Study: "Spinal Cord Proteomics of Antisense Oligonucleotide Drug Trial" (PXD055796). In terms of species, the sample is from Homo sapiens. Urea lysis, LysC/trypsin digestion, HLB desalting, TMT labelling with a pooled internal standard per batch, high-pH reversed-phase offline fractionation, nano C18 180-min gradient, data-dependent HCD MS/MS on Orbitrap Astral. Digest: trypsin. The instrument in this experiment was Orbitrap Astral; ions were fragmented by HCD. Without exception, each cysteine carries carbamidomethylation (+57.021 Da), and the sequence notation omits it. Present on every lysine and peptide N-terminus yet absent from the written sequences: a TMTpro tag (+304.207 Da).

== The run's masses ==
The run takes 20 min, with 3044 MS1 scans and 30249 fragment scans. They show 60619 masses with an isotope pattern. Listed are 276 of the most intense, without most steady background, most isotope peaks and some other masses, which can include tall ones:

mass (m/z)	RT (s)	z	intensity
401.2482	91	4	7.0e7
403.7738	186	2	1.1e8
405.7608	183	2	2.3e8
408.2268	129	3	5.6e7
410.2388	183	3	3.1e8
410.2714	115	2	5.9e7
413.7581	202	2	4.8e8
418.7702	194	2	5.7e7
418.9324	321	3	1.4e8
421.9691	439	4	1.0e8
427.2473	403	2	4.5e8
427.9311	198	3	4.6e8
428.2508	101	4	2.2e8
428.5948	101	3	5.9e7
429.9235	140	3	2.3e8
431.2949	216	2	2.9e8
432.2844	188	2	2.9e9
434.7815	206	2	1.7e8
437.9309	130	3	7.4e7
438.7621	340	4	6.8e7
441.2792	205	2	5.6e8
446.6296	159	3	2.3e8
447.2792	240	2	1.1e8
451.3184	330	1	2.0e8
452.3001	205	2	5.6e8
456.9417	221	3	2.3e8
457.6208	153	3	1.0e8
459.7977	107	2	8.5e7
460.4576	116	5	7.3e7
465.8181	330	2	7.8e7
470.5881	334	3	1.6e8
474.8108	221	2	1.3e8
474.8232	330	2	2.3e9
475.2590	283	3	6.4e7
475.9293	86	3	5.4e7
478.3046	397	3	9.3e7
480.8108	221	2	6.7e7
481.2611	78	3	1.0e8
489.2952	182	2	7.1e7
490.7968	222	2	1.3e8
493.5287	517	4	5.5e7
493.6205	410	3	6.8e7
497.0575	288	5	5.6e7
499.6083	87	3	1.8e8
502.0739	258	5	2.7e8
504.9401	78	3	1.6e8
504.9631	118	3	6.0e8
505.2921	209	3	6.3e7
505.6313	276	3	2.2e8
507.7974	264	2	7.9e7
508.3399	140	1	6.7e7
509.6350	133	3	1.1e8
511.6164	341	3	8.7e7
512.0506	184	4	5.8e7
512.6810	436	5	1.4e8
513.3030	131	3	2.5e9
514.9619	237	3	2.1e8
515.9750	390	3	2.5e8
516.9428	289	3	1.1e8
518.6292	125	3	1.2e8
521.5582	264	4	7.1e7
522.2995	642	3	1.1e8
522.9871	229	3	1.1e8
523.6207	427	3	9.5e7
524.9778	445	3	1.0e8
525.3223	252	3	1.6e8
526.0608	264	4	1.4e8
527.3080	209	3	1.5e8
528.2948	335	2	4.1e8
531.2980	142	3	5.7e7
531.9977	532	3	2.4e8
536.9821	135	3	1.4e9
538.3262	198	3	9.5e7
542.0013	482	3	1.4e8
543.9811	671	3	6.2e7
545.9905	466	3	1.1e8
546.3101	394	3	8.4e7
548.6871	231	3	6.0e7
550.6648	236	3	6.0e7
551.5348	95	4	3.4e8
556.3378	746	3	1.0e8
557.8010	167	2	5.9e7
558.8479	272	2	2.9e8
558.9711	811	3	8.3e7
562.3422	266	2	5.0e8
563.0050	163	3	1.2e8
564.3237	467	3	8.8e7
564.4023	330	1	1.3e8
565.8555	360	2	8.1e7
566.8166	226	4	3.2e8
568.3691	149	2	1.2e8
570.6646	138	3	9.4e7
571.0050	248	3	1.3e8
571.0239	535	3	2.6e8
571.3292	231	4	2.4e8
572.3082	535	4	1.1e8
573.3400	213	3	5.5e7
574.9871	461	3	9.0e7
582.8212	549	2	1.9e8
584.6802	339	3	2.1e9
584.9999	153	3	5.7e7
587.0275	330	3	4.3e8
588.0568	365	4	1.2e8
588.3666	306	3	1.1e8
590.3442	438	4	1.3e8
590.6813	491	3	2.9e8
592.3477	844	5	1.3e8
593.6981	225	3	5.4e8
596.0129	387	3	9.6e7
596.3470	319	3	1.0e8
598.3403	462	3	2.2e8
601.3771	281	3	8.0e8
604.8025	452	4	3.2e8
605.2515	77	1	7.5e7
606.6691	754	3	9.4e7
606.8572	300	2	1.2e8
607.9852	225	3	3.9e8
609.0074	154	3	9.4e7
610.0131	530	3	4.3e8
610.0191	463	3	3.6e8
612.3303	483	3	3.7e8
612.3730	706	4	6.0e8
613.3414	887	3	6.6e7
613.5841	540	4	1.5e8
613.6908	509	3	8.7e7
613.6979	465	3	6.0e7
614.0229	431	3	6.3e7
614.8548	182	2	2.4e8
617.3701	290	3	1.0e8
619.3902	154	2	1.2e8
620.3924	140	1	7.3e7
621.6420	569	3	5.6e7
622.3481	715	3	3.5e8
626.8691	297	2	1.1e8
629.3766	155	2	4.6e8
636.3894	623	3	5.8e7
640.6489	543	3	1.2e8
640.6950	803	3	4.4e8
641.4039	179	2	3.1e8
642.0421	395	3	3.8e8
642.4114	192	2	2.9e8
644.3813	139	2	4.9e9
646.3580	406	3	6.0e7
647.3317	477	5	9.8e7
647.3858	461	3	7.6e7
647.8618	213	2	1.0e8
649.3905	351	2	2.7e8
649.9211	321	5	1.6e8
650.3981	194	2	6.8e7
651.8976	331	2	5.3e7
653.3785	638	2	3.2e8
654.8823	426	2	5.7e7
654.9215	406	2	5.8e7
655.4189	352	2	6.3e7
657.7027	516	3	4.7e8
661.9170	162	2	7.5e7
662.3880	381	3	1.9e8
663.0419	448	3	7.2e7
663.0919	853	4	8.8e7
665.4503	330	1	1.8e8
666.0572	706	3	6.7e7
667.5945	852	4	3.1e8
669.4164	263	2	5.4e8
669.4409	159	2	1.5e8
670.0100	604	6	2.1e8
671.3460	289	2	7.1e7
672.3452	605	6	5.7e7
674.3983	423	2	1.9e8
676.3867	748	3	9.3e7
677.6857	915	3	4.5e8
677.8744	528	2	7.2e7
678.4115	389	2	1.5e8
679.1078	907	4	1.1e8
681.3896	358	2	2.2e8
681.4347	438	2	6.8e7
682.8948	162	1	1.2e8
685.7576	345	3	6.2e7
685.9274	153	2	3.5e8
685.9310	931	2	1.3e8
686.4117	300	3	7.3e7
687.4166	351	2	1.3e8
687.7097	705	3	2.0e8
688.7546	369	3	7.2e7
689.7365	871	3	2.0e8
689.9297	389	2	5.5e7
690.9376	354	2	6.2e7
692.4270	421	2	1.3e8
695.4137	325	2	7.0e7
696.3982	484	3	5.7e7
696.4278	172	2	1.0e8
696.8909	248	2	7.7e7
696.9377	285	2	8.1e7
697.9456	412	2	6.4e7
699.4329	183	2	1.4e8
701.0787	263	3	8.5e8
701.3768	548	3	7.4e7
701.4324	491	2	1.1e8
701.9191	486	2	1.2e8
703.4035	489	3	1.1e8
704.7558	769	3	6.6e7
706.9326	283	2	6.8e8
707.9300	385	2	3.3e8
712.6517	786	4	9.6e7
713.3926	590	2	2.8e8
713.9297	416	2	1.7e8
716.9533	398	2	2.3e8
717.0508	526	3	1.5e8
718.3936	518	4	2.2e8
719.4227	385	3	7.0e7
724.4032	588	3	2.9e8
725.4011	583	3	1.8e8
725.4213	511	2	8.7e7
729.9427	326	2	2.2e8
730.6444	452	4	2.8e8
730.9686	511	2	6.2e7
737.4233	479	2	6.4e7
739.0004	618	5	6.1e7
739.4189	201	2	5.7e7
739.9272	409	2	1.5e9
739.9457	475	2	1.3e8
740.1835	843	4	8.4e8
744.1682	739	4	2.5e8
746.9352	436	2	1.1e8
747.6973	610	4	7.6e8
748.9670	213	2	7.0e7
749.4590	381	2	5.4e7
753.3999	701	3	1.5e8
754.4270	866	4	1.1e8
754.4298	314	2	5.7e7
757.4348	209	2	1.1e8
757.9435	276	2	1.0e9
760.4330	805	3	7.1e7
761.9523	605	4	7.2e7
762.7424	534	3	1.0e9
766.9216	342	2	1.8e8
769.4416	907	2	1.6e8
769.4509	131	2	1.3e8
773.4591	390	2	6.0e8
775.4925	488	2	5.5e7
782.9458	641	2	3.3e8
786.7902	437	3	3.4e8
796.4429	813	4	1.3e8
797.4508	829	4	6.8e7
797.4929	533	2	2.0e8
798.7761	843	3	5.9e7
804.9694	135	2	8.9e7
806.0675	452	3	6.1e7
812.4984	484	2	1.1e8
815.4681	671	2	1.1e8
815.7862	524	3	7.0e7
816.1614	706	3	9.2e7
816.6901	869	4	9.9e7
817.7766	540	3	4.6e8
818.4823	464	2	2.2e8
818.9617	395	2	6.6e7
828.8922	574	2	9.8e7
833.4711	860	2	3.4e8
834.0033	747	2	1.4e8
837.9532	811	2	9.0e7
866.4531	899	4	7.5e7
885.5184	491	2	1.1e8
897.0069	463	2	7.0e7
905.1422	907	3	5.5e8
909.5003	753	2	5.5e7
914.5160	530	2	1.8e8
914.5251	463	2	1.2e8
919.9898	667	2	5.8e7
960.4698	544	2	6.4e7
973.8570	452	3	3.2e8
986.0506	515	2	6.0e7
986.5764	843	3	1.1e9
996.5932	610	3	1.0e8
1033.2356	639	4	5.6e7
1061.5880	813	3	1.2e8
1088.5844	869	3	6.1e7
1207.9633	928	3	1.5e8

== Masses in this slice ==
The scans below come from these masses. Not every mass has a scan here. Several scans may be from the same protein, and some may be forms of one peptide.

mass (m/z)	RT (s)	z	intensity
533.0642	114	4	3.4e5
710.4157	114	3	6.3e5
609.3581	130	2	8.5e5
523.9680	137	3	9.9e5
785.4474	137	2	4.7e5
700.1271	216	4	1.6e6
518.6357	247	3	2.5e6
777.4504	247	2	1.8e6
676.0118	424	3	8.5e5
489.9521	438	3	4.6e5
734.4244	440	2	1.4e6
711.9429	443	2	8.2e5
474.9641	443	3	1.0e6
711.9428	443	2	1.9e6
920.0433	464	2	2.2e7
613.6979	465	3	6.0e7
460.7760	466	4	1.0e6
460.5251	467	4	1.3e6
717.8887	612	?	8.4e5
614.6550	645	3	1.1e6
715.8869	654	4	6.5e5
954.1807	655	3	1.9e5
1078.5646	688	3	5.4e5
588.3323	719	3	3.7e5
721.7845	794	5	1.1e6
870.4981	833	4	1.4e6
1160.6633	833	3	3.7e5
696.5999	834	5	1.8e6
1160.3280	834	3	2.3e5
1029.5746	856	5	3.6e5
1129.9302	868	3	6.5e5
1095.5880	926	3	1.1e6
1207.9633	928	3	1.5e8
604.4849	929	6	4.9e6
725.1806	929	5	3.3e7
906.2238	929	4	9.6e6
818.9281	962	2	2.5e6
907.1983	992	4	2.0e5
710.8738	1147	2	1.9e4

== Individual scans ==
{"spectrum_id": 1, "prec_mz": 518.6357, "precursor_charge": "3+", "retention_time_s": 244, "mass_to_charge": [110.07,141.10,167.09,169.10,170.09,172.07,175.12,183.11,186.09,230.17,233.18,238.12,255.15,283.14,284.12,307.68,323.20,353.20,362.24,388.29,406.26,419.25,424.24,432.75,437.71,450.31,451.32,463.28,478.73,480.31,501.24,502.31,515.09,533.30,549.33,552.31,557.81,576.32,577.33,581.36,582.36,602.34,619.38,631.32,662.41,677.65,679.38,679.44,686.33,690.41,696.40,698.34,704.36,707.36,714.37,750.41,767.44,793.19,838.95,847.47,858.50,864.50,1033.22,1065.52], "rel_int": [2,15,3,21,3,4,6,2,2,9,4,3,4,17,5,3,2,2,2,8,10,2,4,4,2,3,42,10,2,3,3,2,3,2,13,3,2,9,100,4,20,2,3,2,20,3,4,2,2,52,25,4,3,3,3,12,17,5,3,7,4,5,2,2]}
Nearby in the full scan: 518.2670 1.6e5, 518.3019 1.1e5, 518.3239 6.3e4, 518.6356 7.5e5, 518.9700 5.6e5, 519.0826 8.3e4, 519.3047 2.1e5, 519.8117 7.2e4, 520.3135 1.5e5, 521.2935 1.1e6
Candidate: TGNLPANMK, probability 99%
Protein: Receptor-type tyrosine-protein phosphatase alpha (PTPRA, P18433) (or a close relative)
Peaks accounted for: y1 at 451.32; y2 at 582.36; y3 at 696.40; y4 at 767.44; y5 at 864.50; y5++ at 432.75; b1 at 406.26; b2 at 463.28; b3 at 577.33; b4 at 690.41; b6 at 858.50; y3-NH3 at 679.38; y4-NH3 at 750.41; y5-NH3 at 847.47; y5-NH3++ at 424.24; a3 at 549.33; a4 at 662.41; PA-CO internal at 141.10; PA internal at 169.10; GN internal at 172.07; AN internal at 186.09; PAN internal at 283.14

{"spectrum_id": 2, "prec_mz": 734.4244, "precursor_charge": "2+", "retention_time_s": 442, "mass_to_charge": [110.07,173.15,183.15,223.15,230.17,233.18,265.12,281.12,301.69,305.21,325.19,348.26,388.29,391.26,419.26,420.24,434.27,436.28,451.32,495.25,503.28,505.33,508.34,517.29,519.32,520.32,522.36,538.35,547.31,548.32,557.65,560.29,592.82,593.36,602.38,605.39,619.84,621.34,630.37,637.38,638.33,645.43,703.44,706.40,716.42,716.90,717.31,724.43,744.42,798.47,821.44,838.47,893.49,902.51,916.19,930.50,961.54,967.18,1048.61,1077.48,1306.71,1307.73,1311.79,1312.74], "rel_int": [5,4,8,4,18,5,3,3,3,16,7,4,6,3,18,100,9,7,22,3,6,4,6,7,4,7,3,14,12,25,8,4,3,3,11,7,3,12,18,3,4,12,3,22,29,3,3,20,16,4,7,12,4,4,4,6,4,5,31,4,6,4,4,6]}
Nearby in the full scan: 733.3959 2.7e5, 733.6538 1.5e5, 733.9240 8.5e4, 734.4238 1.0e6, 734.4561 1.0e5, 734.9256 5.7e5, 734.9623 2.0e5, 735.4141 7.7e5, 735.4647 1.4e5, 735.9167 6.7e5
Candidate: DPLNWSK, probability 99%
Protein: Elongator complex protein 5 (ELP5, Q8TE02)
Peaks accounted for: y1 at 451.32; y2 at 538.35; y3 at 724.43; y4 at 838.47; y6 at 1048.61; b1 at 420.24; b2 at 517.29; b3 at 630.37; b4 at 744.42; b5 at 930.50; y4-NH3 at 821.44; a3 at 602.38; a4 at 716.42; a5 at 902.51; PLN internal at 325.19; tag ion at 305.21

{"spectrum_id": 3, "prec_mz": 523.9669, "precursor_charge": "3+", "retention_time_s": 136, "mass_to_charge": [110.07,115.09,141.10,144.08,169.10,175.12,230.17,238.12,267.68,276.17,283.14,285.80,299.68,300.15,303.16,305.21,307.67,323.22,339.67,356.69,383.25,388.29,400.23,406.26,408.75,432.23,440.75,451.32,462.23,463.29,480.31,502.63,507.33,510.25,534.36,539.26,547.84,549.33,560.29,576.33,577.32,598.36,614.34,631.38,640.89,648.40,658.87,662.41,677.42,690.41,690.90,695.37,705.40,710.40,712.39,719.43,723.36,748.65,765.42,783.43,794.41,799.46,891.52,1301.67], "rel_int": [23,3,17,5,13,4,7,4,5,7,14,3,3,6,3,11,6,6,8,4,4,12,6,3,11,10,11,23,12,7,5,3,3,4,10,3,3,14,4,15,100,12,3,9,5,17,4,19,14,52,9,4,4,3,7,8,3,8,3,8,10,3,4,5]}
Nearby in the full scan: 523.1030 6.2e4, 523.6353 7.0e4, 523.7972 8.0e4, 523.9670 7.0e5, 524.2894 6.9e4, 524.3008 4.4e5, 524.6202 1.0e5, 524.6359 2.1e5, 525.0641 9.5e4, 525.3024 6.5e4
Relative to scan 1, this peptide measures about 15.99 Da heavier. Recurring here: that scan's b1, b2, b3, b4 and y1. Moved by the same mass, divided by the ion's charge: that scan's y2 to 598.36, y3 to 712.39, y4 to 783.43, y5++ to 440.75.
Candidate: TGNLPANM[Oxidation]K, probability 99%
Protein: Receptor-type tyrosine-protein phosphatase alpha (PTPRA, P18433) (or a close relative)
Peaks accounted for: y1 at 451.32; y2 at 598.36; y2++ at 299.68; y3 at 712.39; y4 at 783.43; y5++ at 440.75; b1 at 406.26; b2 at 463.29; b3 at 577.32; b4 at 690.41; y2-CH4SO++ at 267.68; y3-CH4SO at 648.40; y3-NH3 at 695.37; y4-CH4SO at 719.43; y4-H2O at 765.42; y5-CH4SO++ at 408.75; y5-NH3++ at 432.23; b3-NH3 at 560.29; a3 at 549.33; a4 at 662.41; precursor-CH4SO+++ at 502.63; PA-CO internal at 141.10; PA internal at 169.10; PAN internal at 283.14; tag ion at 305.21

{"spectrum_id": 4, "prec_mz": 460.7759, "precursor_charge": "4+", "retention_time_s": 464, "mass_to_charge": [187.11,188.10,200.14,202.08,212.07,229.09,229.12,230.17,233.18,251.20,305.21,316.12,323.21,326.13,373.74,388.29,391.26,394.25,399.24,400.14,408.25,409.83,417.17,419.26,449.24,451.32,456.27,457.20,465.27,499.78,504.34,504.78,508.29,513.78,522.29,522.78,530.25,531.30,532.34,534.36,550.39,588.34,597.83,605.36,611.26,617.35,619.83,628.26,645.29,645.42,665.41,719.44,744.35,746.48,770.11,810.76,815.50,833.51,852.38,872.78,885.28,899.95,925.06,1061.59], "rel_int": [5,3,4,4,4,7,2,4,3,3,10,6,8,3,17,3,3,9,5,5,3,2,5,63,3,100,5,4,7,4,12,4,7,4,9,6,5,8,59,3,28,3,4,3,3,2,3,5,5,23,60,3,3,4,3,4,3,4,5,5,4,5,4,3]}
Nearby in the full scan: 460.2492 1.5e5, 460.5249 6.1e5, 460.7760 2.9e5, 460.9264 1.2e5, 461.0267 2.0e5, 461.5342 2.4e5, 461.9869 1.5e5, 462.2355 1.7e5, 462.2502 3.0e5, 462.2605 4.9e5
Candidate: NILTSNNIDVK via the M+1 peak, probability 99%
Protein: Apolipoprotein D (APOD, P05090)
Peaks accounted for: y1 at 451.32; y2 at 550.39; y3 at 665.41; y8++ at 597.83; b1 at 419.26; b2 at 532.34; b3 at 645.42; b4 at 746.48; b5 at 833.51; b7 at 1061.59; b5-H2O at 815.50; a1 at 391.26; a2 at 504.34; precursor-NH3++++ at 456.27; SN internal at 202.08; NN internal at 229.09; ID internal at 229.12; SNN internal at 316.12; TSNN internal at 417.17; NNID internal at 457.20; tag ion at 305.21

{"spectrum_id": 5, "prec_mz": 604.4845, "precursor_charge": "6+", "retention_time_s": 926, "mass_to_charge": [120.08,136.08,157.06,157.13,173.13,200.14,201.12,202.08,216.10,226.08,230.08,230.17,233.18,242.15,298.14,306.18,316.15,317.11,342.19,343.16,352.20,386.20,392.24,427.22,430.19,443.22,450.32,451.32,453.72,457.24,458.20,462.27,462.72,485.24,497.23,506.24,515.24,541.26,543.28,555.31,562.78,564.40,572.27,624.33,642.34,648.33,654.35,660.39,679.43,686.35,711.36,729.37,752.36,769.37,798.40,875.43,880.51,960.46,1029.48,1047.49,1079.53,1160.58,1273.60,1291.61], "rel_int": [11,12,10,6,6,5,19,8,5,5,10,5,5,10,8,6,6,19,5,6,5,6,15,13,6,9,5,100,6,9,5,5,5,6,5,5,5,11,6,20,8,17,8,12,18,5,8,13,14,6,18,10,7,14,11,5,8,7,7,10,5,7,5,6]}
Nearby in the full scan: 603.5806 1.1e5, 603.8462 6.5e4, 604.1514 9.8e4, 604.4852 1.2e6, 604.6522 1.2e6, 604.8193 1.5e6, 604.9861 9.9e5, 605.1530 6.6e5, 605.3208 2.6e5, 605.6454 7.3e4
Candidate: SYSSSSGSLMPSLENLDLSQVAAISNDLK, probability 90%
Protein: Neurofilament light polypeptide (NEFL, P07196)
Peaks accounted for: y1 at 451.32; y2 at 564.40; y3 at 679.43; y5 at 880.51; b1 at 392.24; b2 at 555.31; b3 at 642.34; b4 at 729.37; b7 at 960.46; b8 at 1047.49; b9 at 1160.58; b10 at 1291.61; b3-H2O at 624.33; b4-H2O at 711.36; b5-H2O at 798.40; b8-H2O at 1029.48; b10-H2O at 1273.60; SL-CO internal at 173.13; SL internal at 201.12; SN internal at 202.08; SQ internal at 216.10; ND internal at 230.08; VAA internal at 242.15; DLS-H2O internal at 298.14; DLS internal at 316.15; SND internal at 317.11; NLD internal at 343.16; SQVA internal at 386.20; PSLE internal at 427.22; ISND internal at 430.19; PSLEN internal at 541.26; PSLENL internal at 654.35; imm Y at 136.08

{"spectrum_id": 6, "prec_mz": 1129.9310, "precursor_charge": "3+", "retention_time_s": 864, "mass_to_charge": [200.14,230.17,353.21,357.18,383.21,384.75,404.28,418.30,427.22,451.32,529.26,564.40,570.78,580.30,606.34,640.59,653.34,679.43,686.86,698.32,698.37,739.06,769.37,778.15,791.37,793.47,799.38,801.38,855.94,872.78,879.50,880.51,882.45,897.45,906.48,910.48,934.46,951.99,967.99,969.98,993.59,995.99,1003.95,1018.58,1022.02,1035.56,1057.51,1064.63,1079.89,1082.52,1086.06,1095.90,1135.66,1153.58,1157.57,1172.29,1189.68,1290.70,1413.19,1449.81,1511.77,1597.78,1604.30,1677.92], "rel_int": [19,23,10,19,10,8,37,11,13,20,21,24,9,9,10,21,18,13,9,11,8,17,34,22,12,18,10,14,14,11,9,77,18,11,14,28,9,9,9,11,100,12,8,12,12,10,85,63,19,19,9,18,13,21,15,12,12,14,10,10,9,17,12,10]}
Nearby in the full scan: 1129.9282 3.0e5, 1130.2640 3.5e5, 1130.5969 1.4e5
Against scan 5, the neutral mass is about 234.09 Da lighter. Shared peaks include scan 5's y1, y2, y3 and y5. Moved by the same mass: scan 5's b10 to 1057.51 (b8 here).
Candidate: SSSSGSLM[Oxidation]PSLENLDLSQVAAISNDLK, probability 99%
Protein: Neurofilament light polypeptide (NEFL, P07196)
Peaks accounted for: y1 at 451.32; y2 at 564.40; y3 at 679.43; y4 at 793.47; y5 at 880.51; y6 at 993.59; y7 at 1064.63; y8 at 1135.66; y11 at 1449.81; y13 at 1677.92; b4 at 653.34; b7 at 910.48; b8 at 1057.51; b13 at 1597.78; LEN internal at 357.18; PSLE internal at 427.22

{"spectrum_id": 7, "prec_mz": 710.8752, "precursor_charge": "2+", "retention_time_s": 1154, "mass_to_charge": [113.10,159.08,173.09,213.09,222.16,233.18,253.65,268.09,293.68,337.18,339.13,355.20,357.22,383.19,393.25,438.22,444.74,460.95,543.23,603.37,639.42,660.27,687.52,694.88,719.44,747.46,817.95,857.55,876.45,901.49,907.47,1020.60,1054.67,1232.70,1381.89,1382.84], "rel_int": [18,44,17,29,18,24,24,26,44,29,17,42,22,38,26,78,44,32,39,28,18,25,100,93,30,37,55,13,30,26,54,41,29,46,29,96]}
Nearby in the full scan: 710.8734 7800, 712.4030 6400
Candidate: unknown

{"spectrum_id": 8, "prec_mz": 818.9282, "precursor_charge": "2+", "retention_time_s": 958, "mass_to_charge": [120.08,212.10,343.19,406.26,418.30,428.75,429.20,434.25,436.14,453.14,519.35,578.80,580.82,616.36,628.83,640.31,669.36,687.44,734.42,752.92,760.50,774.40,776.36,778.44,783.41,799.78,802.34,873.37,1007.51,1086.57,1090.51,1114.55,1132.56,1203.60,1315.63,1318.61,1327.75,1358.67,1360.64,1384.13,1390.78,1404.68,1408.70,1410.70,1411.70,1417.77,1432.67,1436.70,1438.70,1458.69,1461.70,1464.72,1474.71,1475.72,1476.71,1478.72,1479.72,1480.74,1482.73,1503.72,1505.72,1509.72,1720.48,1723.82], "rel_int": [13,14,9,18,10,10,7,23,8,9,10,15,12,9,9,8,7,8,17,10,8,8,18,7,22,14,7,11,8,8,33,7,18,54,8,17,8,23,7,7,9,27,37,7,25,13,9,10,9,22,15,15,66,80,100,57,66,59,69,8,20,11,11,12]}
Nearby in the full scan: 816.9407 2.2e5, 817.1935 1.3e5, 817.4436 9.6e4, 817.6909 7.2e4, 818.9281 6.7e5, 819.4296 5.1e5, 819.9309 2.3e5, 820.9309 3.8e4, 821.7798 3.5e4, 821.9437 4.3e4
Candidate: not identified

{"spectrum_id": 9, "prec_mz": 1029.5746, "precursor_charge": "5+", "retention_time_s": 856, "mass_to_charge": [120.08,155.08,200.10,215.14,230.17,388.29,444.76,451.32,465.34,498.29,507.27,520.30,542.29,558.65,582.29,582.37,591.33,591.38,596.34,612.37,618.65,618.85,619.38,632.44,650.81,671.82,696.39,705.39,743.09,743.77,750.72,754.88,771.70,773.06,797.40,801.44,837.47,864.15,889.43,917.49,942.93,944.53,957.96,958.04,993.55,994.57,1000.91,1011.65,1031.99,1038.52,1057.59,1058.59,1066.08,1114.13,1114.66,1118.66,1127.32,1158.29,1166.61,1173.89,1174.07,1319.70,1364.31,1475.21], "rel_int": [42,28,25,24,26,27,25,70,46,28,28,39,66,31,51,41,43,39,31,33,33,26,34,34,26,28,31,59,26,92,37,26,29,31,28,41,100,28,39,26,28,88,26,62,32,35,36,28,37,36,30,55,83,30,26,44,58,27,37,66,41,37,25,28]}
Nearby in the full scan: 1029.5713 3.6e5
Candidate: KVHEEEIAELQAQIQYAQISVEMDVTKPDLSAALK via the M+2 peak, probability 55% or anything else, probability 45%
Protein: Neurofilament light polypeptide (NEFL, P07196), if the peptide is right
Peaks accounted for: y1 at 451.32; y8 at 1118.66; b9++ at 837.47; b9+++ at 558.65; b10+++ at 596.34; b11++ at 958.04; b12++ at 993.55; b13++ at 1057.59; b13+++ at 705.39; b14++ at 1114.13; b14+++ at 743.09

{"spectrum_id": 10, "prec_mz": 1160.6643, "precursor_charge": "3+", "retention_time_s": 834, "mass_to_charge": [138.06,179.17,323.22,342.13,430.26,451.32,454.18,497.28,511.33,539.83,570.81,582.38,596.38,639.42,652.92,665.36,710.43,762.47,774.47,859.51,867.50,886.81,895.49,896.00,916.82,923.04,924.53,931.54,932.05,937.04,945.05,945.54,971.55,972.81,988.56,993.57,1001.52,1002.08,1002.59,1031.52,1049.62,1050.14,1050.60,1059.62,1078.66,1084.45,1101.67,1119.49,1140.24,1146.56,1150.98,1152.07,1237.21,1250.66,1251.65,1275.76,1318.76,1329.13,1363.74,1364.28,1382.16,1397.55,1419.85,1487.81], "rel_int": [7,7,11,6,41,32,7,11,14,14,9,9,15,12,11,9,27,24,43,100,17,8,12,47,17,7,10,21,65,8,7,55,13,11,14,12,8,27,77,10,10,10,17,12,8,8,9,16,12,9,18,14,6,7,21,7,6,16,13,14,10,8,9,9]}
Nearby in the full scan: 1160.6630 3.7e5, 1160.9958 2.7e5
Candidate: KFHGILDQGEGVLIIFDEPPVDK via the M+1 peak, probability 99%
Protein: 26S proteasome non-ATPase regulatory subunit 11 (PSMD11, O00231)
Peaks accounted for: y1 at 451.32; y4 at 762.47; y5 at 859.51; y5++ at 430.26; y6 at 988.56; y8 at 1250.66; y9 at 1363.74; b3++ at 511.33; b4 at 1078.66; b4++ at 539.83; b5++ at 596.38; b6++ at 652.92; b7 at 1419.85; b7++ at 710.43; b8++ at 774.47; b10++ at 867.50; b11++ at 896.00; b12++ at 945.54; b13++ at 1002.08; y6-NH3 at 971.55; b12-NH3++ at 937.04; b13-NH3++ at 993.57; b14-H2O++ at 1049.62; b17-H2O++ at 1237.21; b13++ M+1 at 1002.59; y8 M+1 at 1251.65

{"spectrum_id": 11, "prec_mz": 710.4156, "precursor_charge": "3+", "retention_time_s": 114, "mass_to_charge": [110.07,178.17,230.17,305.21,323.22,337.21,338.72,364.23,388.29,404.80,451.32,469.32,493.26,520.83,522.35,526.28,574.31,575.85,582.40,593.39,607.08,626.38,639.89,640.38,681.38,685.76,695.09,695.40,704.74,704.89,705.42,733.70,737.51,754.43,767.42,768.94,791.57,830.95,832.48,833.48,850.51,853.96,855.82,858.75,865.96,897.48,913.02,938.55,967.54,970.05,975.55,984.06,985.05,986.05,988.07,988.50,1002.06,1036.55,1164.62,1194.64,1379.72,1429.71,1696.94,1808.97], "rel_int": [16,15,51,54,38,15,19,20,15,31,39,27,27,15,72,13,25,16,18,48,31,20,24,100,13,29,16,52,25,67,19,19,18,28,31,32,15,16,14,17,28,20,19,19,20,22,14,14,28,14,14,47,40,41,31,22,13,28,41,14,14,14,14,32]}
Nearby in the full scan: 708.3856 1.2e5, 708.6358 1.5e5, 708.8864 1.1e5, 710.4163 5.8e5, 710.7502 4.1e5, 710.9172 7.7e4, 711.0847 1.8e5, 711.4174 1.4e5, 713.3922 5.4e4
Candidate: KVEGAGEEQAAK, probability 99%
Protein: Neurofilament light polypeptide (NEFL, P07196)
Peaks accounted for: y1 at 451.32; y2 at 522.35; y3 at 593.39; y5 at 850.51; y7 at 1036.55; y9 at 1164.62; b1 at 737.51; b6++ at 575.85; b7++ at 640.38; b8++ at 704.89; b9++ at 768.94; y5-H2O at 832.48; y5-NH3 at 833.48; b11-H2O++ at 830.95; precursor-NH3+++ at 704.74; tag ion at 305.21

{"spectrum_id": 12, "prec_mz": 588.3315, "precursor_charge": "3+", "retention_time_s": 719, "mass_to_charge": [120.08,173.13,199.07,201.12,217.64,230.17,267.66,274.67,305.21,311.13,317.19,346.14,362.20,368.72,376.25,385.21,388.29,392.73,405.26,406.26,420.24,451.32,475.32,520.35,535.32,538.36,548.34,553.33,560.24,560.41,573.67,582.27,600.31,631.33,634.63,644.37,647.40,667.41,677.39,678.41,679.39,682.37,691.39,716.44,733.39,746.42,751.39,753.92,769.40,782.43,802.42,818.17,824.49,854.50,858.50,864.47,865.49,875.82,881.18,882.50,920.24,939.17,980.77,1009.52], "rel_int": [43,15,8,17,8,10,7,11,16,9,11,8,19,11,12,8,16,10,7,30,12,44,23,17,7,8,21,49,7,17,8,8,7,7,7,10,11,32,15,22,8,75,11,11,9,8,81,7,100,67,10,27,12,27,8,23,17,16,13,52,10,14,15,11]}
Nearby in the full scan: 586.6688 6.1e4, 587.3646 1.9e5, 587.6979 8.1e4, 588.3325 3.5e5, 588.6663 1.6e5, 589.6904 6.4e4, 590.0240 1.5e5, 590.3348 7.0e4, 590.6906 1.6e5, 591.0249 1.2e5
Candidate: TFESLVDFS[Dehydrated]K, probability 85% or anything else, probability 15%
Protein: Hydroxyacyl-coenzyme A dehydrogenase, mitochondrial (HADH, Q16836)
Peaks accounted for: y1 at 451.32; y2 at 520.35; y3 at 667.41; y4 at 782.43; b1 at 406.26; b2 at 553.33; b3 at 682.37; b4 at 769.40; b5 at 882.50; b2-H2O at 535.32; b4-H2O at 751.39; b5-H2O at 864.47; a5 at 854.50; SL-CO internal at 173.13; SL internal at 201.12; imm F at 120.08; tag ion at 305.21

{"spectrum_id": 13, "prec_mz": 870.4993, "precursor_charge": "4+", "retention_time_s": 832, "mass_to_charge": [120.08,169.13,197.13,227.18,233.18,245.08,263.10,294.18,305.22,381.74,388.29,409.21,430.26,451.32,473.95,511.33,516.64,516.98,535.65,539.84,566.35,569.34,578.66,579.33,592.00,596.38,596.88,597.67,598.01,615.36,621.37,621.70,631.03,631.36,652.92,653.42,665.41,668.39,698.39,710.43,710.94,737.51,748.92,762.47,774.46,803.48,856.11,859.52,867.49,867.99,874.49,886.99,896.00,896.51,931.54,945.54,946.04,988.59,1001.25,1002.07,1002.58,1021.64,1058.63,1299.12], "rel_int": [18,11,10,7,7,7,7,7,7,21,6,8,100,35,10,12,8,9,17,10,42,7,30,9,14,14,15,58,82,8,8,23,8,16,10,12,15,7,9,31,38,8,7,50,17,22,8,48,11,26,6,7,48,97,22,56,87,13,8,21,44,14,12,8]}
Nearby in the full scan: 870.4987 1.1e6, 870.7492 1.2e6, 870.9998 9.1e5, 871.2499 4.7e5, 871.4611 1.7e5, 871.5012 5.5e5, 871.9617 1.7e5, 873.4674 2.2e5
Candidate: KFHGILDQGEGVLIIFDEPPVDK, probability 99%
Protein: 26S proteasome non-ATPase regulatory subunit 11 (PSMD11, O00231)
Peaks accounted for: y1 at 451.32; y2 at 566.35; y3 at 665.41; y4 at 762.47; y4++ at 381.74; y5 at 859.52; y5++ at 430.26; b1 at 737.51; b3 at 1021.64; b3++ at 511.33; b4++ at 539.84; b5++ at 596.38; b6++ at 652.92; b7++ at 710.43; b7+++ at 473.95; b8++ at 774.46; b8+++ at 516.64; b9+++ at 535.65; b10++ at 867.49; b10+++ at 578.66; b11++ at 896.00; b11+++ at 597.67; b12++ at 945.54; b13++ at 1002.07; b13+++ at 668.39; b14++ at 1058.63; b11-H2O++ at 886.99; PV-CO internal at 169.13; PV internal at 197.13; IL internal at 227.18; DE internal at 245.08; FD internal at 263.10; PPV internal at 294.18; PPVD internal at 409.21; imm F at 120.08; tag ion at 305.22; b8+++ M+1 at 516.98; b5++ M+1 at 596.88; b11+++ M+1 at 598.01; b6++ M+1 at 653.42; b7++ M+1 at 710.94; b11++ M+1 at 896.51; b12++ M+1 at 946.04; b13++ M+1 at 1002.58

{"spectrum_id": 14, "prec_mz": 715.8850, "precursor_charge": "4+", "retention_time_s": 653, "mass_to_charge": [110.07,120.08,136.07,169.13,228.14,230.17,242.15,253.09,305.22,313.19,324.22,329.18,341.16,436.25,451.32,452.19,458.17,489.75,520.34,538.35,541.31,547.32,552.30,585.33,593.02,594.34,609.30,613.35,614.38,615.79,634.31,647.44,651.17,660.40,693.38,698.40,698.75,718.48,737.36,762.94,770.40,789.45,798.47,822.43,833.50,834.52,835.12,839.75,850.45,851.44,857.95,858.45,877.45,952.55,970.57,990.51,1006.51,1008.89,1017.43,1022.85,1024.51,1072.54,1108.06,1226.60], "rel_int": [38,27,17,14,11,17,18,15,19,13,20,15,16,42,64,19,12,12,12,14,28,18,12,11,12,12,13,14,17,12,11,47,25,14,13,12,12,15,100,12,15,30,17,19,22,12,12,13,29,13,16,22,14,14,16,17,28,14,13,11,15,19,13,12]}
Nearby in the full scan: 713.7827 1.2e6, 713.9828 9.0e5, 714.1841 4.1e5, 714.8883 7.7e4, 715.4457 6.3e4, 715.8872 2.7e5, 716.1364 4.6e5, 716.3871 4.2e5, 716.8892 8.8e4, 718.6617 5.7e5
Candidate: MWDLSSNQAIQIAQHDAPVK, probability 99%
Protein: mRNA export factor RAE1 (RAE1, P78406)
Peaks accounted for: y1 at 451.32; y3 at 647.44; y3++ at 324.22; y4 at 718.48; y5 at 833.50; y6 at 970.57; y8++ at 585.33; b1 at 436.25; b3 at 737.36; b4 at 850.45; b6 at 1024.51; y6-H2O at 952.55; y7-NH3++ at 541.31; y12-NH3++ at 789.45; b6-H2O at 1006.51; a2 at 594.34; IQ internal at 242.15; HD internal at 253.09; QAI internal at 313.19; AQHD internal at 452.19; imm H at 110.07

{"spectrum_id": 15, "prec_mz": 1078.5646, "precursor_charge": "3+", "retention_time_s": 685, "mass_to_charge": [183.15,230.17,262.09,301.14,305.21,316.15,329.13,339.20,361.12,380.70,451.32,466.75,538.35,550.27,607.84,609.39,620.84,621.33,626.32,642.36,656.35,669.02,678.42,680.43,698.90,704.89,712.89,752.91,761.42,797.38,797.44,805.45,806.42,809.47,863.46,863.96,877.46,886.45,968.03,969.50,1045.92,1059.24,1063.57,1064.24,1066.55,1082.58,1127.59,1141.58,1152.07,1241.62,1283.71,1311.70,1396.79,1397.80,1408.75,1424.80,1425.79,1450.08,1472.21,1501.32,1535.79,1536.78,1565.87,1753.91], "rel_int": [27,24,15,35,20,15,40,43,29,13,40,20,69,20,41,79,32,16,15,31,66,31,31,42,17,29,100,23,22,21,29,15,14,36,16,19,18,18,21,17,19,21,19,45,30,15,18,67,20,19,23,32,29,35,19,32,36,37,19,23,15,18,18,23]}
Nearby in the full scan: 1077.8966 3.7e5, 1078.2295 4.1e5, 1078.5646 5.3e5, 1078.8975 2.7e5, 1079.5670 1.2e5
Candidate: LFREEFNALPACPIQATCEAASK via the M+2 peak, probability 99%
Protein: Receptor-type tyrosine-protein phosphatase alpha (PTPRA, P18433)
Peaks accounted for: y1 at 451.32; y2 at 538.35; y3 at 609.39; y4 at 680.43; y5 at 809.47; y6 at 969.50; y8 at 1141.58; b7++ at 620.84; b8 at 1311.70; b8++ at 656.35; b9 at 1424.80; b9++ at 712.89; b10++ at 761.42; y9-H2O++ at 626.32; b10-NH3++ at 752.91; a8 at 1283.71; a9 at 1396.79; PAC internal at 329.13; PIQ internal at 339.20; CEA internal at 361.12; tag ion at 305.21; a9 M+1 at 1397.80; b9 M+1 at 1425.79

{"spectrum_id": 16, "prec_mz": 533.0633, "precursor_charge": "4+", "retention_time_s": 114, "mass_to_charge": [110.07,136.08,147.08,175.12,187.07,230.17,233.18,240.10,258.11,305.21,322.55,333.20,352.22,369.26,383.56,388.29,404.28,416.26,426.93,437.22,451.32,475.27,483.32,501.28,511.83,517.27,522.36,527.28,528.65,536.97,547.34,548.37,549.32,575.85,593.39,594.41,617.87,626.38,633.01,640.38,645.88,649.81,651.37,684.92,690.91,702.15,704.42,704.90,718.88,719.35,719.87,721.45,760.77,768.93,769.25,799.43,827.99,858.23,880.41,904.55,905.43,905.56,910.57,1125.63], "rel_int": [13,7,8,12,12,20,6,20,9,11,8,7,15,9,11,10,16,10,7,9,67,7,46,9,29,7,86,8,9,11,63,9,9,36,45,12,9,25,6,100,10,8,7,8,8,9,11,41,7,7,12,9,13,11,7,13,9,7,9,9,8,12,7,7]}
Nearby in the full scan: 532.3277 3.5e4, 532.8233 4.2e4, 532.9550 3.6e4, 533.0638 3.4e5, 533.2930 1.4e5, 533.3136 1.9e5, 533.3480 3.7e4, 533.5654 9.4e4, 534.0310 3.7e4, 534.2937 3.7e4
Same neutral mass as scan 11, in a different charge state and at about the same time. Recurring here: that scan's b6++, b7++, b8++, b9++, y1, y2 and y3.
Candidate: KVEGAGEEQAAK, probability 99%
Protein: Neurofilament light polypeptide (NEFL, P07196)
Peaks accounted for: y1 at 451.32; y2 at 522.36; y3 at 593.39; y4 at 721.45; b1++ at 369.26; b3++ at 483.32; b4++ at 511.83; b5++ at 547.34; b6++ at 575.85; b7++ at 640.38; b8++ at 704.90; b9++ at 768.93; y4-NH3 at 704.42; EG internal at 187.07; EQ-H2O internal at 240.10; EQ internal at 258.11; tag ion at 305.21

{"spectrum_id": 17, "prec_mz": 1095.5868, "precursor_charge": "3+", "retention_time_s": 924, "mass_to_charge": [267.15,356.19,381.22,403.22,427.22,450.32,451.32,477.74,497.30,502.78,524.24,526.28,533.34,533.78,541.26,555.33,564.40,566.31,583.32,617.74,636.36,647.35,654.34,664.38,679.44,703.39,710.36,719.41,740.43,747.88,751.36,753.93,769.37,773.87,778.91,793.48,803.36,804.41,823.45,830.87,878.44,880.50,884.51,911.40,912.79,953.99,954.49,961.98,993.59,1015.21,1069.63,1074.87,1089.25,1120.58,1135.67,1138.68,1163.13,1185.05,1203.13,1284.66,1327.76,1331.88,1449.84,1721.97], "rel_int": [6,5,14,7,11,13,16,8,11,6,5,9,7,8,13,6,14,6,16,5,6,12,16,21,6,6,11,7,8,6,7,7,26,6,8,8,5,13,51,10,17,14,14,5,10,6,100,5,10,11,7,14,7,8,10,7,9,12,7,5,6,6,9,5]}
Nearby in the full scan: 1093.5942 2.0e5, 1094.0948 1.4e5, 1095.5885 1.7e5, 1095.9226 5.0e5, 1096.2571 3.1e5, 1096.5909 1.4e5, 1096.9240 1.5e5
Against scan 5, the neutral mass is about 337.12 Da lighter. Recurring here: that scan's y1, y2, y3 and y5. Moved by the same mass: that scan's b8 to 710.36 (b5 here), b9 to 823.45 (b6 here), b10 to 954.49 (b7 here).
Candidate: SSSGSLMPSLENLDLSQVAAISNDLK, probability 90%
Protein: Neurofilament light polypeptide (NEFL, P07196)
Peaks accounted for: y1 at 451.32; y2 at 564.40; y3 at 679.44; y4 at 793.48; y5 at 880.50; y6 at 993.59; y6++ at 497.30; y8 at 1135.67; y11 at 1449.84; b3 at 566.31; b5 at 710.36; b6 at 823.45; b7 at 954.49; PSLE internal at 427.22; PSLEN internal at 541.26; PSLENL internal at 654.34

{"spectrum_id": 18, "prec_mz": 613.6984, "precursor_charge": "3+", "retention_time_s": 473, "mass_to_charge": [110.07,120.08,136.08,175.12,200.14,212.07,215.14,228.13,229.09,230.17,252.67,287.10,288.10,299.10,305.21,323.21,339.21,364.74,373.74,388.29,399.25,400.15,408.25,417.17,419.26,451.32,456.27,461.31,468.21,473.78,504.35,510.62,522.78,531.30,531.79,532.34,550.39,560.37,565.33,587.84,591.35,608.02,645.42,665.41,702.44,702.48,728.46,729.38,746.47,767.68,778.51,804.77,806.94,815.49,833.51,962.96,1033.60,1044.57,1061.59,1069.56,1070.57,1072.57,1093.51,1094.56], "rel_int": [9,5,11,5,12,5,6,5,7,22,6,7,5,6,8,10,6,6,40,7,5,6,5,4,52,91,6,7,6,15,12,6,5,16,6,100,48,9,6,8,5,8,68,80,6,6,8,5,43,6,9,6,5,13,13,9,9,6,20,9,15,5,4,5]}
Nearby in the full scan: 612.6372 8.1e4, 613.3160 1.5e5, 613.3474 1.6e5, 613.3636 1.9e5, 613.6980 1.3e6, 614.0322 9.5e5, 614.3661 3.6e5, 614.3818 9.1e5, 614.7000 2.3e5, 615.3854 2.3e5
Candidate: NILTSNNIDVK, probability 99%
Protein: Apolipoprotein D (APOD, P05090)
Peaks accounted for: y1 at 451.32; y2 at 550.39; y3 at 665.41; y4 at 778.51; b1 at 419.26; b2 at 532.34; b3 at 645.42; b4 at 746.47; b5 at 833.51; b7 at 1061.59; b4-H2O at 728.46; b5-H2O at 815.49; b7-NH3 at 1044.57; a2 at 504.35; a7 at 1033.60; precursor-NH3+++ at 608.02; NI-CO internal at 200.14; LT internal at 215.14; NI internal at 228.13; NN internal at 229.09; TSNN internal at 417.17; tag ion at 305.21

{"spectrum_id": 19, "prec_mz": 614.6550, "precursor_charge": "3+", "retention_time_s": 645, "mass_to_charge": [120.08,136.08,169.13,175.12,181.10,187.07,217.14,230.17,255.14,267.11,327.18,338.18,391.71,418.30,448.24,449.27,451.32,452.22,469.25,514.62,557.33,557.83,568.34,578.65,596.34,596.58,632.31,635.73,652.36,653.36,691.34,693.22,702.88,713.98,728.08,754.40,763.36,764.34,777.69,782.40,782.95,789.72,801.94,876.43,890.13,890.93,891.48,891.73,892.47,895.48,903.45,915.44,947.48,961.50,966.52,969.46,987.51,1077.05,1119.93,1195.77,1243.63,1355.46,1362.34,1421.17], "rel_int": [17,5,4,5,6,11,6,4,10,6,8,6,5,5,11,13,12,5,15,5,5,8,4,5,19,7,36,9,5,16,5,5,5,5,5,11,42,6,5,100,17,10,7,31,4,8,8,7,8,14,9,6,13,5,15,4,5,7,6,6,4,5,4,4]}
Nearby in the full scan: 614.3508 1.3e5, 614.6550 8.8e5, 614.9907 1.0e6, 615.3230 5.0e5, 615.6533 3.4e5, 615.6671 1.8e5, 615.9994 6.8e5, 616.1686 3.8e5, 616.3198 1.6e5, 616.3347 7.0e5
Candidate: GSFGELALMYNT[Dehydrated]PR, probability 90%
Protein: cAMP-dependent protein kinase type II-alpha regulatory subunit (PRKAR2A, P13861) (or a close relative)
Peaks accounted for: y1 at 175.12; y4 at 469.25; y5 at 632.31; y6 at 763.36; y7 at 876.43; y8 at 947.48; b2 at 449.27; b3 at 596.34; b4 at 653.36; b5 at 782.40; b6 at 895.48; b7 at 966.52; y2-NH3 at 255.14; y3-NH3 at 338.18; y4-NH3 at 452.22; a3 at 568.34; a5 at 754.40; GE internal at 187.07; imm F at 120.08; imm Y at 136.08

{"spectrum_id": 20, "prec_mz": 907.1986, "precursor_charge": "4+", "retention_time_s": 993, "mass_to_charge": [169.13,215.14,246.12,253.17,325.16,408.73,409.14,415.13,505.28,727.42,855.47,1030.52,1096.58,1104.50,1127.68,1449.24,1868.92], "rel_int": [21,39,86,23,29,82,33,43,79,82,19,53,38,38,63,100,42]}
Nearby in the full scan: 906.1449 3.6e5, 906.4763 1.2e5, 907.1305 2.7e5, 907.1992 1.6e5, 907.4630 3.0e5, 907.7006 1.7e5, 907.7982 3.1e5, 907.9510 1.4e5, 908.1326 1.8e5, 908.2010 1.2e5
Candidate: no reliable match

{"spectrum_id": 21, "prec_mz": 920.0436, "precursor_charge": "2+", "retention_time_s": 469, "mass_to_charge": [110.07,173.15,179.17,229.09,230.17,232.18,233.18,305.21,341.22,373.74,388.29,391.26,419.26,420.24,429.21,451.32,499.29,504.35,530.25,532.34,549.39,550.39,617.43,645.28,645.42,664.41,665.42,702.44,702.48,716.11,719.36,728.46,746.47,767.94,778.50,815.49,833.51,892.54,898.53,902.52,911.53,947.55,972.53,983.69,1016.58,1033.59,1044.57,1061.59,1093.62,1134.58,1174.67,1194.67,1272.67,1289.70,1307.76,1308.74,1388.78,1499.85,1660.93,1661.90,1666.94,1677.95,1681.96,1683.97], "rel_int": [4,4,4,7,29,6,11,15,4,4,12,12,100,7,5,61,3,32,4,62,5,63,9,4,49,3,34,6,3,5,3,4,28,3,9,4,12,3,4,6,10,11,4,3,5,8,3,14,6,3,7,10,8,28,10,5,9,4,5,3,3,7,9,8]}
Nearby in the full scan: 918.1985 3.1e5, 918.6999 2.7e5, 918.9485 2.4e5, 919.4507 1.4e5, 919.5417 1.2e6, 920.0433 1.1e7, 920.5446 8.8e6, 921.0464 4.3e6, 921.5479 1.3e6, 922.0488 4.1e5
Same neutral mass as scan 18, in a different charge state and at about the same time. The peaks in common include that scan's b3, b4, b5, b7, y1, y2, y3 and y4.
Candidate: NILTSNNIDVK, probability 99%
Protein: Apolipoprotein D (APOD, P05090)
Peaks accounted for: y1 at 451.32; y2 at 550.39; y3 at 665.42; y4 at 778.50; y5 at 892.54; y7 at 1093.62; y8 at 1194.67; y9 at 1307.76; b1 at 419.26; b2 at 532.34; b3 at 645.42; b4 at 746.47; b5 at 833.51; b6 at 947.55; b7 at 1061.59; b8 at 1174.67; b9 at 1289.70; b10 at 1388.78; b4-H2O at 728.46; b5-H2O at 815.49; b7-NH3 at 1044.57; b9-NH3 at 1272.67; a1 at 391.26; a2 at 504.35; a3 at 617.43; a7 at 1033.59; precursor-NH3++ at 911.53; NN internal at 229.09; SNNI internal at 429.21; tag ion at 305.21

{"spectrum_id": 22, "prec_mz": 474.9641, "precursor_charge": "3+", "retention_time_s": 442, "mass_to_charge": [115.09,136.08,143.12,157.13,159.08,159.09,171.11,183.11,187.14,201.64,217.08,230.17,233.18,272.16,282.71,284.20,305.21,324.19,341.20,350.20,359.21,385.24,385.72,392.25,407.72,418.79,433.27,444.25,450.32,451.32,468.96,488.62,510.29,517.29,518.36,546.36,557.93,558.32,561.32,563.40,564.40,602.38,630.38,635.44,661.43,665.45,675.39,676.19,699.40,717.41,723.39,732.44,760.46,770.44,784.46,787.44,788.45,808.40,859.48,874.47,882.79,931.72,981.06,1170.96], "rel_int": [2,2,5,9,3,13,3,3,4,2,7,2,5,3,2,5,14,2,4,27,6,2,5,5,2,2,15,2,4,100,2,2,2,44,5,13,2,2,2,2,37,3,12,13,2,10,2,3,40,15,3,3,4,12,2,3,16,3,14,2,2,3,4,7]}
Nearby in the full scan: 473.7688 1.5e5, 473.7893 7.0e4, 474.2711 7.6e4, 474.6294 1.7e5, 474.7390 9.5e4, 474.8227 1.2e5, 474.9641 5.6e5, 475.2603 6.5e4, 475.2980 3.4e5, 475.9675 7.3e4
Candidate: PDLSAALK, probability 99%
Protein: Neurofilament light polypeptide (NEFL, P07196)
Peaks accounted for: y1 at 451.32; y2 at 564.40; y2++ at 282.71; y3 at 635.44; b2 at 517.29; b3 at 630.38; b4 at 717.41; b5 at 788.45; b6 at 859.48; b4-H2O at 699.40; b5-H2O at 770.44; a3 at 602.38; precursor-H2O+++ at 468.96; SA internal at 159.08; LSA internal at 272.16; tag ion at 305.21

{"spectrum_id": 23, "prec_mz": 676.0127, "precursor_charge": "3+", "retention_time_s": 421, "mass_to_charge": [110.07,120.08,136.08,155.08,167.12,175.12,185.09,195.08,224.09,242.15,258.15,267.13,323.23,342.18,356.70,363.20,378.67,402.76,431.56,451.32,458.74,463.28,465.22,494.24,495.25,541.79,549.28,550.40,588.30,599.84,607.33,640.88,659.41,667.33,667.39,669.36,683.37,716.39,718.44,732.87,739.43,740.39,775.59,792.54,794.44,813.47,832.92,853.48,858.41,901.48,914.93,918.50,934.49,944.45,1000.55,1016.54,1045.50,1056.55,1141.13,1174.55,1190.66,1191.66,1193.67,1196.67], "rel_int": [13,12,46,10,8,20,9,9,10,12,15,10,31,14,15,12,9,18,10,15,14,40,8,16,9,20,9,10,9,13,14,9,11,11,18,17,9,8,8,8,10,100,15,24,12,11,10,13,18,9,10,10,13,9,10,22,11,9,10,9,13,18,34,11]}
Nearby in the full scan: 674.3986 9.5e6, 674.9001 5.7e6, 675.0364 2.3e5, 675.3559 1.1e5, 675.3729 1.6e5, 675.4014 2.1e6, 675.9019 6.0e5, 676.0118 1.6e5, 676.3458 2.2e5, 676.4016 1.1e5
Candidate: SAYGGLQTSSYLMSTR, probability 99%
Protein: Neurofilament light polypeptide (NEFL, P07196)
Peaks accounted for: y1 at 175.12; y3 at 363.20; y4 at 494.24; y5 at 607.33; y8 at 944.45; y9 at 1045.50; b2 at 463.28; b4 at 683.37; b5 at 740.39; b6 at 853.48; y2-H2O at 258.15; imm Y at 136.08

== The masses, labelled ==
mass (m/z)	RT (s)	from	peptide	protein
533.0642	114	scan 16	KVEGAGEEQAAK	NEFL
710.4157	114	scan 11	KVEGAGEEQAAK	NEFL
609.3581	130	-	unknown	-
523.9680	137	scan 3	TGNLPANM[Oxidation]K	PTPRA (or a close relative)
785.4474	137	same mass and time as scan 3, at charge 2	TGNLPANM[Oxidation]K	PTPRA (or a close relative)
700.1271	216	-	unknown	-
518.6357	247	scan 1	TGNLPANMK	PTPRA (or a close relative)
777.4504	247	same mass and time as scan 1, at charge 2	TGNLPANMK	PTPRA (or a close relative)
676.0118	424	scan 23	SAYGGLQTSSYLMSTR	NEFL
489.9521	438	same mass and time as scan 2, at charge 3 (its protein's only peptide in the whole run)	DPLNWSK	ELP5 (rests on one peptide)
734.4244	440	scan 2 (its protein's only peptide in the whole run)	DPLNWSK	ELP5 (rests on one peptide)
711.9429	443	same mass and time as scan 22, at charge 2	PDLSAALK	NEFL
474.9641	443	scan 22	PDLSAALK	NEFL
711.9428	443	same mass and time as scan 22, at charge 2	PDLSAALK	NEFL
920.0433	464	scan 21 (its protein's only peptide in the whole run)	NILTSNNIDVK	APOD (rests on one peptide)
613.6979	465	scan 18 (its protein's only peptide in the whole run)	NILTSNNIDVK	APOD (rests on one peptide)
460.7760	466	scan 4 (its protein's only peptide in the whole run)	NILTSNNIDVK via the M+1 peak	APOD (rests on one peptide)
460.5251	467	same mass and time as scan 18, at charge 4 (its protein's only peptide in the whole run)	NILTSNNIDVK	APOD (rests on one peptide)
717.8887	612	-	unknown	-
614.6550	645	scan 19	GSFGELALMYNT[Dehydrated]PR	PRKAR2A (or a close relative)
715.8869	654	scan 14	MWDLSSNQAIQIAQHDAPVK	RAE1
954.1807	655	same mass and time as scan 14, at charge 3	MWDLSSNQAIQIAQHDAPVK	RAE1
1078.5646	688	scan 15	LFREEFNALPACPIQATCEAASK via the M+2 peak	PTPRA
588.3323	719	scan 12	TFESLVDFS[Dehydrated]K	HADH
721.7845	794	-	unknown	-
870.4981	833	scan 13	KFHGILDQGEGVLIIFDEPPVDK	PSMD11
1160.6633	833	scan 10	KFHGILDQGEGVLIIFDEPPVDK via the M+1 peak	PSMD11
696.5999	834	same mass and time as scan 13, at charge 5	KFHGILDQGEGVLIIFDEPPVDK	PSMD11
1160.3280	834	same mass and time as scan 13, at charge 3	KFHGILDQGEGVLIIFDEPPVDK	PSMD11
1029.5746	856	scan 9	KVHEEEIAELQAQIQYAQISVEMDVTKPDLSAALK via the M+2 peak (uncertain)	NEFL, if the peptide is right
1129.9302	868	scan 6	SSSSGSLM[Oxidation]PSLENLDLSQVAAISNDLK	NEFL
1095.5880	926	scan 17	SSSGSLMPSLENLDLSQVAAISNDLK	NEFL
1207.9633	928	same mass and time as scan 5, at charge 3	SYSSSSGSLMPSLENLDLSQVAAISNDLK	NEFL
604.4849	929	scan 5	SYSSSSGSLMPSLENLDLSQVAAISNDLK	NEFL
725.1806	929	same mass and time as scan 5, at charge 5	SYSSSSGSLMPSLENLDLSQVAAISNDLK	NEFL
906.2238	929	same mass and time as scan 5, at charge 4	SYSSSSGSLMPSLENLDLSQVAAISNDLK	NEFL
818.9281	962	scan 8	unknown	-
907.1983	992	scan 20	unknown	-
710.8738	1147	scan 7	unknown	-

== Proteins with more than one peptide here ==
- Scans 1, 3 and 15: 2 peptides of Receptor-type tyrosine-protein phosphatase alpha (PTPRA, P18433). These scans cover residues 240-262 and 552-560 of its 802 residues. 1 of the peptides could also come from a close relative.
- Scans 5, 6, 11, 16, 17, 22 and 23: 6 peptides of Neurofilament light polypeptide (NEFL, P07196). These scans cover residues 56-84, 252-259, 422-437 and 529-540 of its 543 residues. Scan 9 may belong here too.